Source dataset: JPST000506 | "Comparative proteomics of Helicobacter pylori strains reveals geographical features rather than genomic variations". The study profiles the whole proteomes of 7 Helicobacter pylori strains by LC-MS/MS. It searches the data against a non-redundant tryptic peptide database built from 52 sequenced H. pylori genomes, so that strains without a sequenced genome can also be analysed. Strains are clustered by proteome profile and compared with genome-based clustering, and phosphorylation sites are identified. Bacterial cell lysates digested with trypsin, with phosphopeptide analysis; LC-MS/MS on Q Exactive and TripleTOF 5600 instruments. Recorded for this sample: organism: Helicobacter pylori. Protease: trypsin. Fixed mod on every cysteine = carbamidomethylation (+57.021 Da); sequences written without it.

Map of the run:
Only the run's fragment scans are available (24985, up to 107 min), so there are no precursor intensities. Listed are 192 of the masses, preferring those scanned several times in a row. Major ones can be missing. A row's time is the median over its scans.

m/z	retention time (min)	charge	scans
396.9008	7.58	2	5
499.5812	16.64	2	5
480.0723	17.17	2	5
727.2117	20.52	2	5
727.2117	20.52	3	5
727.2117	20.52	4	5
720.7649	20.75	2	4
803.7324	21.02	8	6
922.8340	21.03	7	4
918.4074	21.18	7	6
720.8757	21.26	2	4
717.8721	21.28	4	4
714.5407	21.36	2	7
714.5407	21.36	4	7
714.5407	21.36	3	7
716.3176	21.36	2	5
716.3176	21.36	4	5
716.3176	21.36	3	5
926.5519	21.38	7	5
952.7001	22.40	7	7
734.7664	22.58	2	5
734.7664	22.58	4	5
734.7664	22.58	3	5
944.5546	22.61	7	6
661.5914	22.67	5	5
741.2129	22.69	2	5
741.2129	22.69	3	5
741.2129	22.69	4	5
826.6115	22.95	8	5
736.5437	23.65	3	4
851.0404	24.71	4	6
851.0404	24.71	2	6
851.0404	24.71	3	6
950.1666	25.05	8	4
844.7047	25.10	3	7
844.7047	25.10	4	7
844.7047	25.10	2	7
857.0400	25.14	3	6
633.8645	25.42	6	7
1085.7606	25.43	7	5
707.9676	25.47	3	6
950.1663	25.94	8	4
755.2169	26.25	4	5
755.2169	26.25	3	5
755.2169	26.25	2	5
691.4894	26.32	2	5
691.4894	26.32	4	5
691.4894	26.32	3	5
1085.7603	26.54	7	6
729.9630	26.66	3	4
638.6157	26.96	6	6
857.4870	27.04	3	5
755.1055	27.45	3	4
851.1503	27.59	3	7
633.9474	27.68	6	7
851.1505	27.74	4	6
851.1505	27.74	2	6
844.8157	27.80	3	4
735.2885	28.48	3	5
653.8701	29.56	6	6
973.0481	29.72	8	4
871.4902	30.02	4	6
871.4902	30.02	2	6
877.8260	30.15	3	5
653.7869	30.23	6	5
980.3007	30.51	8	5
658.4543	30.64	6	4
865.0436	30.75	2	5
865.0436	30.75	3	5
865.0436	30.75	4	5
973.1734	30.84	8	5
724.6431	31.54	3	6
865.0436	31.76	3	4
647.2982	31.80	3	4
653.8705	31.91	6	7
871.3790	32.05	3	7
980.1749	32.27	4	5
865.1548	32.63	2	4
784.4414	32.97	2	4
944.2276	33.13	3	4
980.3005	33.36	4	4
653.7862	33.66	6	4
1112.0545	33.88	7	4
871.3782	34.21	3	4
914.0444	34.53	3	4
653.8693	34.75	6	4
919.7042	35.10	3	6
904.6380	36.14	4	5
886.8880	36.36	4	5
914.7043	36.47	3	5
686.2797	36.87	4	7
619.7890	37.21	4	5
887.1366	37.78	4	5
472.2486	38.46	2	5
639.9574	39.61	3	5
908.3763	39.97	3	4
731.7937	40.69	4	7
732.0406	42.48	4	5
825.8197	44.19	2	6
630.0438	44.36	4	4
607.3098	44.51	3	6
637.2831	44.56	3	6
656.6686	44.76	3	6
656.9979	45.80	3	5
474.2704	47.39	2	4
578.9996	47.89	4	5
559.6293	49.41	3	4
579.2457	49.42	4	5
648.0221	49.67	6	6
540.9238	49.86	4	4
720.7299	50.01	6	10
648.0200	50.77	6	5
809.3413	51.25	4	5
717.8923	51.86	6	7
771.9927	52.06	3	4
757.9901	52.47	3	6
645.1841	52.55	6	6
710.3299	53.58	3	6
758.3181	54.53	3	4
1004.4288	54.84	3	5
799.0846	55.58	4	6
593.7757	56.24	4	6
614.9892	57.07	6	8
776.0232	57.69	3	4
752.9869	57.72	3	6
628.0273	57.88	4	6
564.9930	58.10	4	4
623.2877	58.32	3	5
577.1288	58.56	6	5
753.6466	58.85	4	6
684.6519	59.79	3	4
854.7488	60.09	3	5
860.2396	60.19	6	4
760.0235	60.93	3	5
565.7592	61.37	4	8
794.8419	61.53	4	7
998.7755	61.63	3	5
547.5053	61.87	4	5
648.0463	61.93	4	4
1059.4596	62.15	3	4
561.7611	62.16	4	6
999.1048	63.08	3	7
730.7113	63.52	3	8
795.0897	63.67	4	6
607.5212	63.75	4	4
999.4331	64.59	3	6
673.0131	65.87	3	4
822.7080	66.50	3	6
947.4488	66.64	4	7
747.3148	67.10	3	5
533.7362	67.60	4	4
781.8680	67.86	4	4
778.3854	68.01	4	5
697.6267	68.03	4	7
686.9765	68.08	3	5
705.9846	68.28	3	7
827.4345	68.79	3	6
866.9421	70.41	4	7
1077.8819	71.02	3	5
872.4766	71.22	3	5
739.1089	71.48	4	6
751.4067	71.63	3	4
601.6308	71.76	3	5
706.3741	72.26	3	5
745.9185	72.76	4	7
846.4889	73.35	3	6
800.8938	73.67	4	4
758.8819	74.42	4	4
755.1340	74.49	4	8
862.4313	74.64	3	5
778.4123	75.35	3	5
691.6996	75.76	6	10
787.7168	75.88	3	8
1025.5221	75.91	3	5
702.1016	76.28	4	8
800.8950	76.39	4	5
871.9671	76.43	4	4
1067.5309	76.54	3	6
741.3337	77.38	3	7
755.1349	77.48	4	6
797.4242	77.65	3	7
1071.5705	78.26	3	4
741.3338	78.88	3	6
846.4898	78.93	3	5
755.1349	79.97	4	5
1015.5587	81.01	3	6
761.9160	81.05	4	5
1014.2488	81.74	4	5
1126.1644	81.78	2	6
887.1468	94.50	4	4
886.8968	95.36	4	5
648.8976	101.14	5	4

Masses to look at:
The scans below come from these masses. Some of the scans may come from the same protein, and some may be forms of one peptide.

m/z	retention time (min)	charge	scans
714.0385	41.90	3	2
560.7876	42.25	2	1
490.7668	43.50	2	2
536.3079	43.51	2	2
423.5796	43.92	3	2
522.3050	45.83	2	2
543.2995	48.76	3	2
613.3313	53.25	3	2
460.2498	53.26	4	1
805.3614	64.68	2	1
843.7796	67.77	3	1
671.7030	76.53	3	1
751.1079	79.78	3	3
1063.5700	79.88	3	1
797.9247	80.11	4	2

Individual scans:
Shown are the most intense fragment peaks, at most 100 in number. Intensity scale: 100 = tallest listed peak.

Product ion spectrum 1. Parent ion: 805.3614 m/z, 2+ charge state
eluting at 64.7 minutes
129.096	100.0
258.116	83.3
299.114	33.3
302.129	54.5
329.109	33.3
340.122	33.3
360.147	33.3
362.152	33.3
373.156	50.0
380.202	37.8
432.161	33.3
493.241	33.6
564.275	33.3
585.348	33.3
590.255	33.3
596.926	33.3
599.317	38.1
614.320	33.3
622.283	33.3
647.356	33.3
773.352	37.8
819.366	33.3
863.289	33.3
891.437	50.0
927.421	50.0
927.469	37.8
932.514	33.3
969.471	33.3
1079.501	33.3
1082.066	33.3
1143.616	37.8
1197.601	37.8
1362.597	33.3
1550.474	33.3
First choice: AWDFYSFAECVSK (confidence 90%)
From: a variant or close relative of Phenylalanine--tRNA ligase beta subunit (pheT, Q9ZKF8)
Fragment annotation:
b3: 373.16
y8: 927.42
y4: 493.24
y5: 622.28

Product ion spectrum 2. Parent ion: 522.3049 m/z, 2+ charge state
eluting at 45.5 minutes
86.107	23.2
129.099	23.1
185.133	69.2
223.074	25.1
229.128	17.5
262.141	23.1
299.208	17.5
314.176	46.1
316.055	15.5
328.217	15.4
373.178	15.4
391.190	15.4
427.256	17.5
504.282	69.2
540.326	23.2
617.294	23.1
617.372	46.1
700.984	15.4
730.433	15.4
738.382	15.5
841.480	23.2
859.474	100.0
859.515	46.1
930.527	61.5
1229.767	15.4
First choice: LAELILEDK (confidence 99%)
From: Chaperone protein ClpB (clpB, P71404)
Fragment annotation:
y7: 859.47
y8: 930.53
b3: 314.18
y7-H2O: 841.48
y2: 262.14
b4: 427.26
y3-H2O: 373.18
y6: 730.43

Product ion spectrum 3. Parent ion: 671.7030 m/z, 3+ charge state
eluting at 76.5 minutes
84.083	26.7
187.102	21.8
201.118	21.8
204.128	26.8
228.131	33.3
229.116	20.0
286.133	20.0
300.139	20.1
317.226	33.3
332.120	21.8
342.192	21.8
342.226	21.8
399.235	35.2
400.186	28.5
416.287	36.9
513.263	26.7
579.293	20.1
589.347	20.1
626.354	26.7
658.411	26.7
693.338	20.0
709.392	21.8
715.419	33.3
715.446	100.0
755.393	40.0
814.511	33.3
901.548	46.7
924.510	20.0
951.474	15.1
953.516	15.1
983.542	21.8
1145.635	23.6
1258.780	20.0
First choice: INDGILELDESVGELVLGK (confidence 99%)
From: Phenylalanine--tRNA ligase beta subunit (pheT, Q9ZKF8)
Fragment annotation:
y7: 715.45
y9: 901.55
b7: 755.39
y4: 416.29
y8-NH3++: 399.24
b2: 228.13
y8: 814.51
b4: 400.19
b5: 513.26
b6: 626.35
y6: 658.41

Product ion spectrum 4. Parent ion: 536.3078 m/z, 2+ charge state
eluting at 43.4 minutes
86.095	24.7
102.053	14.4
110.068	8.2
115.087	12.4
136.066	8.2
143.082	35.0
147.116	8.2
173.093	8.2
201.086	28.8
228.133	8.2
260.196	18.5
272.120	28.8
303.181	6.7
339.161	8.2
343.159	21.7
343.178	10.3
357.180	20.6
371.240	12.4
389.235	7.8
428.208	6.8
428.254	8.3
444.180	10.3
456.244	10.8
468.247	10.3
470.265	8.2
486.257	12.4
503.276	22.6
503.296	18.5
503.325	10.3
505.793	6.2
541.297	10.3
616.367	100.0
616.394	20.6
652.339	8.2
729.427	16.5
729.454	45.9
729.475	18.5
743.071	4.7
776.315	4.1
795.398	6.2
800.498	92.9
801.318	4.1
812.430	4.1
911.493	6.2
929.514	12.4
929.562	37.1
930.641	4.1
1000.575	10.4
First choice: AAEAIINELK (confidence 99%)
From: Chaperonin GroEL (groEL, P42383)
Fragment annotation:
y5: 616.37
y7: 800.50
y6: 729.45
b2: 143.08
int AE: 201.09
b3: 272.12
L/I immonium: 86.10
y4: 503.28
b4: 343.16
y2: 260.20
a2: 115.09
y4-NH3: 486.26
y8: 929.51
b5: 456.24
y9: 1000.58
int AE-CO: 173.09
int IN: 228.13
y3: 389.24
b8-NH3: 795.40
b8: 812.43

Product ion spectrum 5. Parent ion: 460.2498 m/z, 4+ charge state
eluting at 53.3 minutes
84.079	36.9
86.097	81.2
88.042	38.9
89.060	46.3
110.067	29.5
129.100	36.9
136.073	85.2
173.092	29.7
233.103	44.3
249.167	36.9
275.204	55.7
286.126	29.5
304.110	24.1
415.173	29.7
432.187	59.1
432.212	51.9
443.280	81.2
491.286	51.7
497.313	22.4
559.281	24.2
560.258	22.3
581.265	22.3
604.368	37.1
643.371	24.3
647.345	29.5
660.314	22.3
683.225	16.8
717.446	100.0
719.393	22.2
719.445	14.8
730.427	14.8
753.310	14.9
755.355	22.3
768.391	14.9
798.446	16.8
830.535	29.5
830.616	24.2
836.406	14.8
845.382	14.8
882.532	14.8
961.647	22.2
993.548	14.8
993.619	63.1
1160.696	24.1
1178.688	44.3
First choice: MTAQLDNAYILLTDKK (confidence 99%)
From: Chaperonin GroEL (groEL, P42383)
Fragment annotation:
y6: 717.45
Y immonium: 136.07
L/I immonium: 86.10
b4: 432.19
y2: 275.20
y4: 491.29
y10: 1178.69
y5: 604.37
y1-H2O: 129.10
int TA: 173.09
b3-H2O: 286.13
y11++: 647.35
y7: 830.54
b6: 660.31
b8: 845.38

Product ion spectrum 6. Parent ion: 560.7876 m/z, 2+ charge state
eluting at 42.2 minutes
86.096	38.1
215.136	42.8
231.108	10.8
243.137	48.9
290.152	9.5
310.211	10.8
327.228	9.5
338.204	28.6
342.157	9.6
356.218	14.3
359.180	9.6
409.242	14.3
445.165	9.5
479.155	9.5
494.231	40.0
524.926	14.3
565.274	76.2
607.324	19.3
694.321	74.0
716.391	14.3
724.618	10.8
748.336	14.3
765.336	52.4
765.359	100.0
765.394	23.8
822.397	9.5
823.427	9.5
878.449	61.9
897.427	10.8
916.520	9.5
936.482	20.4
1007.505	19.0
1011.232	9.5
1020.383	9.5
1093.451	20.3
First choice: ELIAEAGFDR (confidence 99%)
From: Chaperone protein ClpB (clpB, P71404)
Fragment annotation:
y7: 765.36
y5: 565.27
y6: 694.32
y8: 878.45
b2: 243.14
a2: 215.14
y4: 494.23
L/I immonium: 86.10
b3-H2O: 338.20
b3: 356.22
b4-H2O: 409.24
y7-NH3: 748.34
y2: 290.15

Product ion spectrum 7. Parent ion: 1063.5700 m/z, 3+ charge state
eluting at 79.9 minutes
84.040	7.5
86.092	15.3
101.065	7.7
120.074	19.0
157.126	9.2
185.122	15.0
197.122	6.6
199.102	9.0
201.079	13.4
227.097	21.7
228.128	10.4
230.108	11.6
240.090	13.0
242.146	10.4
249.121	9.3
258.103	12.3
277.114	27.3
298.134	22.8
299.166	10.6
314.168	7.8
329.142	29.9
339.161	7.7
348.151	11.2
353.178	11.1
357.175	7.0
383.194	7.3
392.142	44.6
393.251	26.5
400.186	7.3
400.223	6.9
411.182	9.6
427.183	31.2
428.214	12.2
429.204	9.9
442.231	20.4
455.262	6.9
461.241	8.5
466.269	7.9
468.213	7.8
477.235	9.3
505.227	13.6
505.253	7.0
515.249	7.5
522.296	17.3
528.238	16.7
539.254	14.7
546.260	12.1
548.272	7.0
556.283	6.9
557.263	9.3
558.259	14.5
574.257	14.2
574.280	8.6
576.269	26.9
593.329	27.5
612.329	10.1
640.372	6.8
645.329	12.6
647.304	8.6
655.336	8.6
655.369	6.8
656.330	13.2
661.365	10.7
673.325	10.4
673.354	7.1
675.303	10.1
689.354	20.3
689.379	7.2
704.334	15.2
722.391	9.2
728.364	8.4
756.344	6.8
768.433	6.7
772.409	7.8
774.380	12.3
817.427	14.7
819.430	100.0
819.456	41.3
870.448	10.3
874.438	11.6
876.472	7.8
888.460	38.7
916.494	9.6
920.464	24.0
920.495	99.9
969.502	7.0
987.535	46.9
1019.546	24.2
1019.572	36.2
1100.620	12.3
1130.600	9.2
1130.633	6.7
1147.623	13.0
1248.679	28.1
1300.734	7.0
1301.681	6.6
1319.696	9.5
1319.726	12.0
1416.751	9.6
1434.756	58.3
First choice: ALFEDIQAVIAEQLNVDTAQVTPEAEFVK (confidence 90%)
From: Acyl carrier protein (acpP, A0A0B2EQ98)
Fragment annotation:
y7: 819.43
b8: 888.46
int PEAE: 427.18
y5: 593.33
b5: 576.27
y3: 393.25
y9: 1019.55
int IAEQ: 442.23
b6: 689.35
y4: 522.30
b5-H2O: 558.26
int PEAEF: 574.26
int DIQA: 428.21
y6-NH3++: 353.18
int PEAEFV: 673.33
b8-H2O: 870.45
y12: 1319.70
b4: 461.24
b9-H2O: 969.50
a5: 548.27
int TAQV: 400.22
int QLNV: 455.26
y12-H2O: 1301.68

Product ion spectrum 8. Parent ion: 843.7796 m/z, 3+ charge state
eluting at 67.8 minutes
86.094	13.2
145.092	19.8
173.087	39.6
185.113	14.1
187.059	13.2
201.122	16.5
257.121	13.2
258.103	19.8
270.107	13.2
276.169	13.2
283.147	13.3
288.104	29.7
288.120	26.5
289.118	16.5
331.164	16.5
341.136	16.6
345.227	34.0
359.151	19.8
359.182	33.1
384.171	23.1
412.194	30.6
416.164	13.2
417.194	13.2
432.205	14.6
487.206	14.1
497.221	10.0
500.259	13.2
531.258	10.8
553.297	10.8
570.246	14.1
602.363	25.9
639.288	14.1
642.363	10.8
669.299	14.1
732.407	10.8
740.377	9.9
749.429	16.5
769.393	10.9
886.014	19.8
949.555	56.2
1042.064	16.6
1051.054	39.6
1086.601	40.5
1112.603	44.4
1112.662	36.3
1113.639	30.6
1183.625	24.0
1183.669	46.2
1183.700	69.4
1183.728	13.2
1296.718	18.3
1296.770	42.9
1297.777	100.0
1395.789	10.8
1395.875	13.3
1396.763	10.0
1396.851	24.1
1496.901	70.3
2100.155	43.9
First choice: TADAAGDGTTTATVLAYSIFKEGLR (confidence 90%)
From: Chaperonin GroEL (groEL, P42383)
Fragment annotation:
y8: 949.56
y10: 1183.67
y9: 1112.60
y3: 345.23
b3: 288.12
y5: 602.36
b4: 359.15
y11: 1296.72
y6: 749.43
b6: 487.21
L/I immonium: 86.09
b3-H2O: 270.11
y6-NH3: 732.41
y12: 1395.79

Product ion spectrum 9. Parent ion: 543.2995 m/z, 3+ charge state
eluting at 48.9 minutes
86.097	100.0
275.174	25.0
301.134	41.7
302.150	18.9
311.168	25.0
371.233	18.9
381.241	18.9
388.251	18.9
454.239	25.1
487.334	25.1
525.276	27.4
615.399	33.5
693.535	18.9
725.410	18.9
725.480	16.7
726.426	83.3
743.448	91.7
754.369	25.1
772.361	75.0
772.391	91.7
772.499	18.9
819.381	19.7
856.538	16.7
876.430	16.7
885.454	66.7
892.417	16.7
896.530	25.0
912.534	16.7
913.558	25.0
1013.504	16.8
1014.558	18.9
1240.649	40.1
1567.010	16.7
First choice: HYEIATGIQQVLQK (confidence 99%)
From: a variant or close relative of ATP synthase subunit beta (atpD, P55988)
Fragment annotation:
L/I immonium: 86.10
y6: 743.45
y6-NH3: 726.43
b7: 772.36
b8: 885.45
b2: 301.13
b11: 1240.65
y5: 615.40
y4: 487.33
b7-H2O: 754.37
y2: 275.17
y8-NH3: 896.53
y8: 913.56
y3-NH3: 371.23
y3: 388.25
b9: 1013.50
y7: 856.54

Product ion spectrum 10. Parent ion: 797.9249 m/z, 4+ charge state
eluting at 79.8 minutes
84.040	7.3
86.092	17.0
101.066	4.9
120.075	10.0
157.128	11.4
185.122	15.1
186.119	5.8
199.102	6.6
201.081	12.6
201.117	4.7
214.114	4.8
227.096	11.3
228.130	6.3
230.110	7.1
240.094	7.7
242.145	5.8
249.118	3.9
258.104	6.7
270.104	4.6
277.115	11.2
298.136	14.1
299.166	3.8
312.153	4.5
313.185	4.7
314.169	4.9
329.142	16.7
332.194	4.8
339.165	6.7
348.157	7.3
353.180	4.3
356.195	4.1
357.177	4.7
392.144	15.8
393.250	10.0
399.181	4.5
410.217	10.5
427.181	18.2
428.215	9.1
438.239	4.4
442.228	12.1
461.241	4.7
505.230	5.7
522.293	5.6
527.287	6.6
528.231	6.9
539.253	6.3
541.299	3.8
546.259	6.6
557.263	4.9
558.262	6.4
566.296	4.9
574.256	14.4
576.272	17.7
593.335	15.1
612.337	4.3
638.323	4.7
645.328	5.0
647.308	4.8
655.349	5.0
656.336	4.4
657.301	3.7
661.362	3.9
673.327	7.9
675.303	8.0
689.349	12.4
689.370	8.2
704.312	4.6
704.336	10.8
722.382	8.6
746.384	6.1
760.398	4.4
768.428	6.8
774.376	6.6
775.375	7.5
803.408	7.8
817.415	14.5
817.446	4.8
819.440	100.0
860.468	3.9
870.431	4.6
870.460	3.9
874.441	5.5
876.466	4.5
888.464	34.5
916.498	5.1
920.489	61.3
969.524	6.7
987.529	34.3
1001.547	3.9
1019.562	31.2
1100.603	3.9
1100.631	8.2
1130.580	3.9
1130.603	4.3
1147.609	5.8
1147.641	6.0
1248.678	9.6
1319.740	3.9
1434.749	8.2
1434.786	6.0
The same neutral mass as scan 7, in a different charge state and at about the same time. Shared peaks include that scan's b5, b6, b8, y3, y4, y5, y7 and y9.
First choice: ALFEDIQAVIAEQLNVDTAQVTPEAEFVK (confidence 99%)
From: Acyl carrier protein (acpP, A0A0B2EQ98)
Fragment annotation:
y7: 819.44
y8: 920.49
b8: 888.46
b9: 987.53
y9: 1019.56
b5: 576.27
y5: 593.34
b7: 817.42
int PEAEF: 574.26
b6: 689.35
y7++: 410.22
y3: 393.25
int DIQA: 428.22
y6: 722.38
y13: 1434.75
int PEAEFV: 673.33
int AEF: 348.16
b9-H2O: 969.52
b5-H2O: 558.26
y10: 1147.61
int LFED: 505.23
y4: 522.29
b3: 332.19
int DIQ: 357.18
b4: 461.24
b8-H2O: 870.43
y6-NH3++: 353.18
int QLN: 356.20
y10-NH3: 1130.58
a6: 661.36
b10: 1100.60
y9-H2O: 1001.55

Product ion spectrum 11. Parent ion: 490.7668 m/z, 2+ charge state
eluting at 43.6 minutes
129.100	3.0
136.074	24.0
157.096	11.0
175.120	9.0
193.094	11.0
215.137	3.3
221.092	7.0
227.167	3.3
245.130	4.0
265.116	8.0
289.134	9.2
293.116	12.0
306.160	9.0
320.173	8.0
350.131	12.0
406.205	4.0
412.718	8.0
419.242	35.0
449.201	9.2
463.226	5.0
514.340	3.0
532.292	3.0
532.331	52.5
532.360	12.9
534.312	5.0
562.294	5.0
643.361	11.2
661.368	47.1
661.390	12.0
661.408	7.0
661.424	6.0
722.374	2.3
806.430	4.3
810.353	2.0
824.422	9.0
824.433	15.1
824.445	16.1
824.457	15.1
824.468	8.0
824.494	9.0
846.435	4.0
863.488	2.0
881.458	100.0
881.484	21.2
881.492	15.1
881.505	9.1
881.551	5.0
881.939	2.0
First choice: VGYEIIMR (confidence 99%)
From: Chaperonin GroEL (groEL, P42383)
Fragment annotation:
y7: 881.46
y4: 532.33
y5: 661.37
y3: 419.24
Y immonium: 136.07
y6: 824.43
y5-H2O: 643.36
b2: 157.10
y2-NH3: 289.13
b4: 449.20
y1: 175.12
y2: 306.16
y6++: 412.72
int GY: 221.09
b5: 562.29
y6-H2O: 806.43
int IM: 245.13
a2: 129.10

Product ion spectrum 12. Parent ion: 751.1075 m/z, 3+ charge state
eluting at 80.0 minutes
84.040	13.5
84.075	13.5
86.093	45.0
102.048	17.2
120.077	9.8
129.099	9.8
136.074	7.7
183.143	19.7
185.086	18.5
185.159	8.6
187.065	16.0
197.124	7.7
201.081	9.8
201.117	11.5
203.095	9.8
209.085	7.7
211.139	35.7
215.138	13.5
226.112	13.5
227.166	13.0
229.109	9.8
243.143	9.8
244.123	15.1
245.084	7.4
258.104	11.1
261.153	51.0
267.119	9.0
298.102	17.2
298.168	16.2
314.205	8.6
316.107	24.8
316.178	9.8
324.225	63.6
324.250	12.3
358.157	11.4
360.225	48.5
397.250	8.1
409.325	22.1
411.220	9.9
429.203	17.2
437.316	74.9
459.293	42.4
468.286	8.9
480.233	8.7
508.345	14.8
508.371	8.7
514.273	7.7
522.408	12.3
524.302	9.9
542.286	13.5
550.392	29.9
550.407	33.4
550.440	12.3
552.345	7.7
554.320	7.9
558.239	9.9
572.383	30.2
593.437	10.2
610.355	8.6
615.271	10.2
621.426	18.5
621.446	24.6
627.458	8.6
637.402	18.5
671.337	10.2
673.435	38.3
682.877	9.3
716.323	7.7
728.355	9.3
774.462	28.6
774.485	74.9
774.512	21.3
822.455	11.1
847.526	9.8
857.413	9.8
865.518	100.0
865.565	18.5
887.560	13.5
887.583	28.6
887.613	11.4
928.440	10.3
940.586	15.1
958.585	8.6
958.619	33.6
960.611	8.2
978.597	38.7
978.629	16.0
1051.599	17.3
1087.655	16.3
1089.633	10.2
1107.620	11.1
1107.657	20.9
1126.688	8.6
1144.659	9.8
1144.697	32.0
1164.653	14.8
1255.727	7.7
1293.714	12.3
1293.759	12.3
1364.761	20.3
First choice: PLLIIAEDIEGEALTTLVVNK (confidence 99%)
From: Chaperonin GroEL (groEL, P42383)
Fragment annotation:
b8: 865.52
b4: 437.32
b3: 324.23
y2: 261.15
y3: 360.23
y4: 459.29
b9: 978.60
y6: 673.44
y5: 572.38
b5: 550.39
y7: 774.46
b6: 621.43
y10: 1087.66
y9-H2O: 940.59
b11: 1164.65
y8: 887.56
b12: 1293.71
b10: 1107.62
b10-H2O: 1089.63
a6: 593.44
y11: 1144.66
y9: 958.59

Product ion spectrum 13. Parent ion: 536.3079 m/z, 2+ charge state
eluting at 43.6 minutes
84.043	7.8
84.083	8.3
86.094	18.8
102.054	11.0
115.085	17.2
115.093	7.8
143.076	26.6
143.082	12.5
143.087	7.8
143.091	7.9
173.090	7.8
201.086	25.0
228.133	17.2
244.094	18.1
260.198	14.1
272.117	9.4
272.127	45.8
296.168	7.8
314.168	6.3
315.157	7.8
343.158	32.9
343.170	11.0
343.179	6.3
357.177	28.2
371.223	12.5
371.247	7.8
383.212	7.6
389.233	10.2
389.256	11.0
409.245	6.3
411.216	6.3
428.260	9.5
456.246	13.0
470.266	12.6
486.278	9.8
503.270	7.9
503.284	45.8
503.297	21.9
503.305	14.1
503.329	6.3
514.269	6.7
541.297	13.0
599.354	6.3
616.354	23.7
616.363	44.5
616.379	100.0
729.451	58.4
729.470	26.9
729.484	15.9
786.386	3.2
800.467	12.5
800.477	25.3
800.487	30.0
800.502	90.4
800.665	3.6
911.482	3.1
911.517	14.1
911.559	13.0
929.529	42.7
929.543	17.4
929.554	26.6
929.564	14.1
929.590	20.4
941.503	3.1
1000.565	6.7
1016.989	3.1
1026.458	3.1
Same precursor as scan 4 and at about the same time. Recurring here: scan 4's y2, y3, y4, y5, y6, y7, y8 and y9.
First choice: AAEAIINELK (confidence 99%)
From: Chaperonin GroEL (groEL, P42383)
Fragment annotation:
y6: 729.45
b3: 272.13
y4: 503.28
y5: 616.36
y8: 929.53
b4: 343.16
y7: 800.49
int INE: 357.18
L/I immonium: 86.09
a2: 115.09
y2: 260.20
y8-H2O: 911.52
b5: 456.25
b2: 143.08
y3-H2O: 371.22
E immonium: 102.05
y3: 389.23
E-H2O immonium: 84.04
y9: 1000.57
int EAI: 314.17

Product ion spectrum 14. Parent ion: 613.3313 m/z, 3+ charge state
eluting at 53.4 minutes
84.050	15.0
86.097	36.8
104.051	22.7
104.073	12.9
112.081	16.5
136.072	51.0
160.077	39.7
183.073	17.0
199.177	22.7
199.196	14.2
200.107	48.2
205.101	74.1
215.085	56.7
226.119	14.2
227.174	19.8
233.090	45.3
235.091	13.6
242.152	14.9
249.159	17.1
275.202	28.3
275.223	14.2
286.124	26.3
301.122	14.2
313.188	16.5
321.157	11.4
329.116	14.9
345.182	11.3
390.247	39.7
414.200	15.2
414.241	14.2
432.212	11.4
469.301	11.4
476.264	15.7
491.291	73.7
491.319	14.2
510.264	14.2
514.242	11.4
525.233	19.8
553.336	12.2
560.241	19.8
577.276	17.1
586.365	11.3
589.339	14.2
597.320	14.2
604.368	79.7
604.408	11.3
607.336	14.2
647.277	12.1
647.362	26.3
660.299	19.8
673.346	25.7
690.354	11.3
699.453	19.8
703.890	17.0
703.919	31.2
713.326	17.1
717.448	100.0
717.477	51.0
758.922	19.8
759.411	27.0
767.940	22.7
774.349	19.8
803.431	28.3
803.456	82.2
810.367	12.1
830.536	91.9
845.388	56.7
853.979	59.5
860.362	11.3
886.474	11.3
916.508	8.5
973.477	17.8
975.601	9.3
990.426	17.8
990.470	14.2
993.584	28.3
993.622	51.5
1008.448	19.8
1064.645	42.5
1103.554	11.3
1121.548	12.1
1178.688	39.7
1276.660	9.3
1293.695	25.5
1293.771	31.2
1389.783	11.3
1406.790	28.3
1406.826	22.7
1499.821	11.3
Same neutral mass as scan 5, at another charge and at about the same time. The peaks in common include scan 5's b6, b8, y4, y5, y6, y7 and y10.
First choice: MTAQLDNAYILLTDKK (confidence 99%)
From: Chaperonin GroEL (groEL, P42383)
Fragment annotation:
y6: 717.45
y7: 830.54
y14++: 803.46
y5: 604.37
a2: 205.10
y4: 491.29
y15++: 853.98
b2-H2O: 215.09
b8: 845.39
y9: 1064.65
y10: 1178.69
L/I immonium: 86.10
y8: 993.58
y12: 1406.79
y13-NH3++: 759.41
y11++: 647.36
b3-H2O: 286.12
y11: 1293.70
M immonium: 104.05
y13++: 767.94
b6: 660.30
y6-H2O: 699.45
y13-H2O++: 758.92
b7: 774.35
b9: 1008.45
b9-H2O: 990.43
y12++: 703.89
int AQL: 313.19
int LDNA: 414.20
int QL: 242.15
parent-H2O+++: 607.34
b10: 1121.55
y5-H2O: 586.37
y12-NH3: 1389.78
y8-H2O: 975.60
y11-NH3: 1276.66

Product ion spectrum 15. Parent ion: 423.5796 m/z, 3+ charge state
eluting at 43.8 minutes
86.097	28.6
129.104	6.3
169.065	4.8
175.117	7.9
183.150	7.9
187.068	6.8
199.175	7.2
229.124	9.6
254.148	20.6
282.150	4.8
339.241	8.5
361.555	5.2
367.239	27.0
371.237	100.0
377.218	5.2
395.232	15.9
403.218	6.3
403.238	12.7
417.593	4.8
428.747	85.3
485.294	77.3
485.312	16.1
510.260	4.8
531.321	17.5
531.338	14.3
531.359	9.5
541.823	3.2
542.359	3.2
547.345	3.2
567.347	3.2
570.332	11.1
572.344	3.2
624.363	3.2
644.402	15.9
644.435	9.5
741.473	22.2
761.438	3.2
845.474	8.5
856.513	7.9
First choice: EGIIDPLKVER (confidence 99%)
From: Chaperonin GroEL (groEL, P42383)
Fragment annotation:
y6++: 371.24
y7++: 428.75
y8++: 485.29
L/I immonium: 86.10
y6: 741.47
y4: 531.32
b4-H2O: 395.23
y5: 644.40
y10++: 570.33
y1: 175.12
b2: 187.07
y9+++: 361.56
b3-H2O: 282.15
b5-H2O: 510.26
int PLKVE: 567.35
y9++: 541.82

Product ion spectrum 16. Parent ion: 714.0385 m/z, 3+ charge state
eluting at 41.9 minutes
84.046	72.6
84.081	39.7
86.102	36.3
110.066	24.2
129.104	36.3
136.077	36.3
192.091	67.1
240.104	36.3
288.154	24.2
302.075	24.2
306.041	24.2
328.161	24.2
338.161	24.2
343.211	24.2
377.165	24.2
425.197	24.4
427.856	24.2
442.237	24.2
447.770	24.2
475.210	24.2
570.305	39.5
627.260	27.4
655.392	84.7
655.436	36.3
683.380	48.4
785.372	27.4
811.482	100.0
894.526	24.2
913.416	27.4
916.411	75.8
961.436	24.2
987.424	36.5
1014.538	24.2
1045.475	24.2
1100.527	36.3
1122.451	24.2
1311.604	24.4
First choice: DRVAQIKTQIASTTSDYDK (confidence 90%)
From: Chaperonin GroEL (groEL, P42383)
Fragment annotation:
b7: 811.48
b6: 683.38
K-NH3 immonium: 84.08
b5: 570.31
y9: 987.42
Y immonium: 136.08
y10: 1100.53
y5: 627.26
y3: 425.20
y12-H2O: 1311.60
a3: 343.21
int STTS: 377.17
b4: 442.24
b8-H2O++: 447.77
b8-H2O: 894.53

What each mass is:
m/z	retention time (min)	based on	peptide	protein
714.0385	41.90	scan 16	DRVAQIKTQIASTTSDYDK	groEL
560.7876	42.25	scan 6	ELIAEAGFDR	clpB
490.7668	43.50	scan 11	VGYEIIMR	groEL
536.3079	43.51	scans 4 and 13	AAEAIINELK	groEL
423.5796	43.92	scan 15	EGIIDPLKVER	groEL
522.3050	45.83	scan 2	LAELILEDK	clpB
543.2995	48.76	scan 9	HYEIATGIQQVLQK	a variant or close relative of atpD
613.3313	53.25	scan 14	MTAQLDNAYILLTDKK	groEL
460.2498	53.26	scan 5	MTAQLDNAYILLTDKK	groEL
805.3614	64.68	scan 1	AWDFYSFAECVSK	a variant or close relative of pheT
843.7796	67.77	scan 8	TADAAGDGTTTATVLAYSIFKEGLR	groEL
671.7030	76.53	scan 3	INDGILELDESVGELVLGK	pheT
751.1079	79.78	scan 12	PLLIIAEDIEGEALTTLVVNK	groEL
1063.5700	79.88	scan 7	ALFEDIQAVIAEQLNVDTAQVTPEAEFVK	acpP
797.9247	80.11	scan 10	ALFEDIQAVIAEQLNVDTAQVTPEAEFVK	acpP

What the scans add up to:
- Scans 1 and 3: 2 peptides of Phenylalanine--tRNA ligase beta subunit (pheT, Q9ZKF8) or of its close relatives.
- Scans 2 and 6: 2 peptides of Chaperone protein ClpB (clpB, P71404). These scans cover residues 799-808 and 827-835 of its 856 residues.
- Scans 4, 5, 8, 11, 12, 13, 14, 15 and 16: 7 peptides of Chaperonin GroEL (groEL, P42383). These scans cover residues 80-104, 122-131, 210-225, 245-265, 343-361, 435-442 and 488-498 of its 546 residues.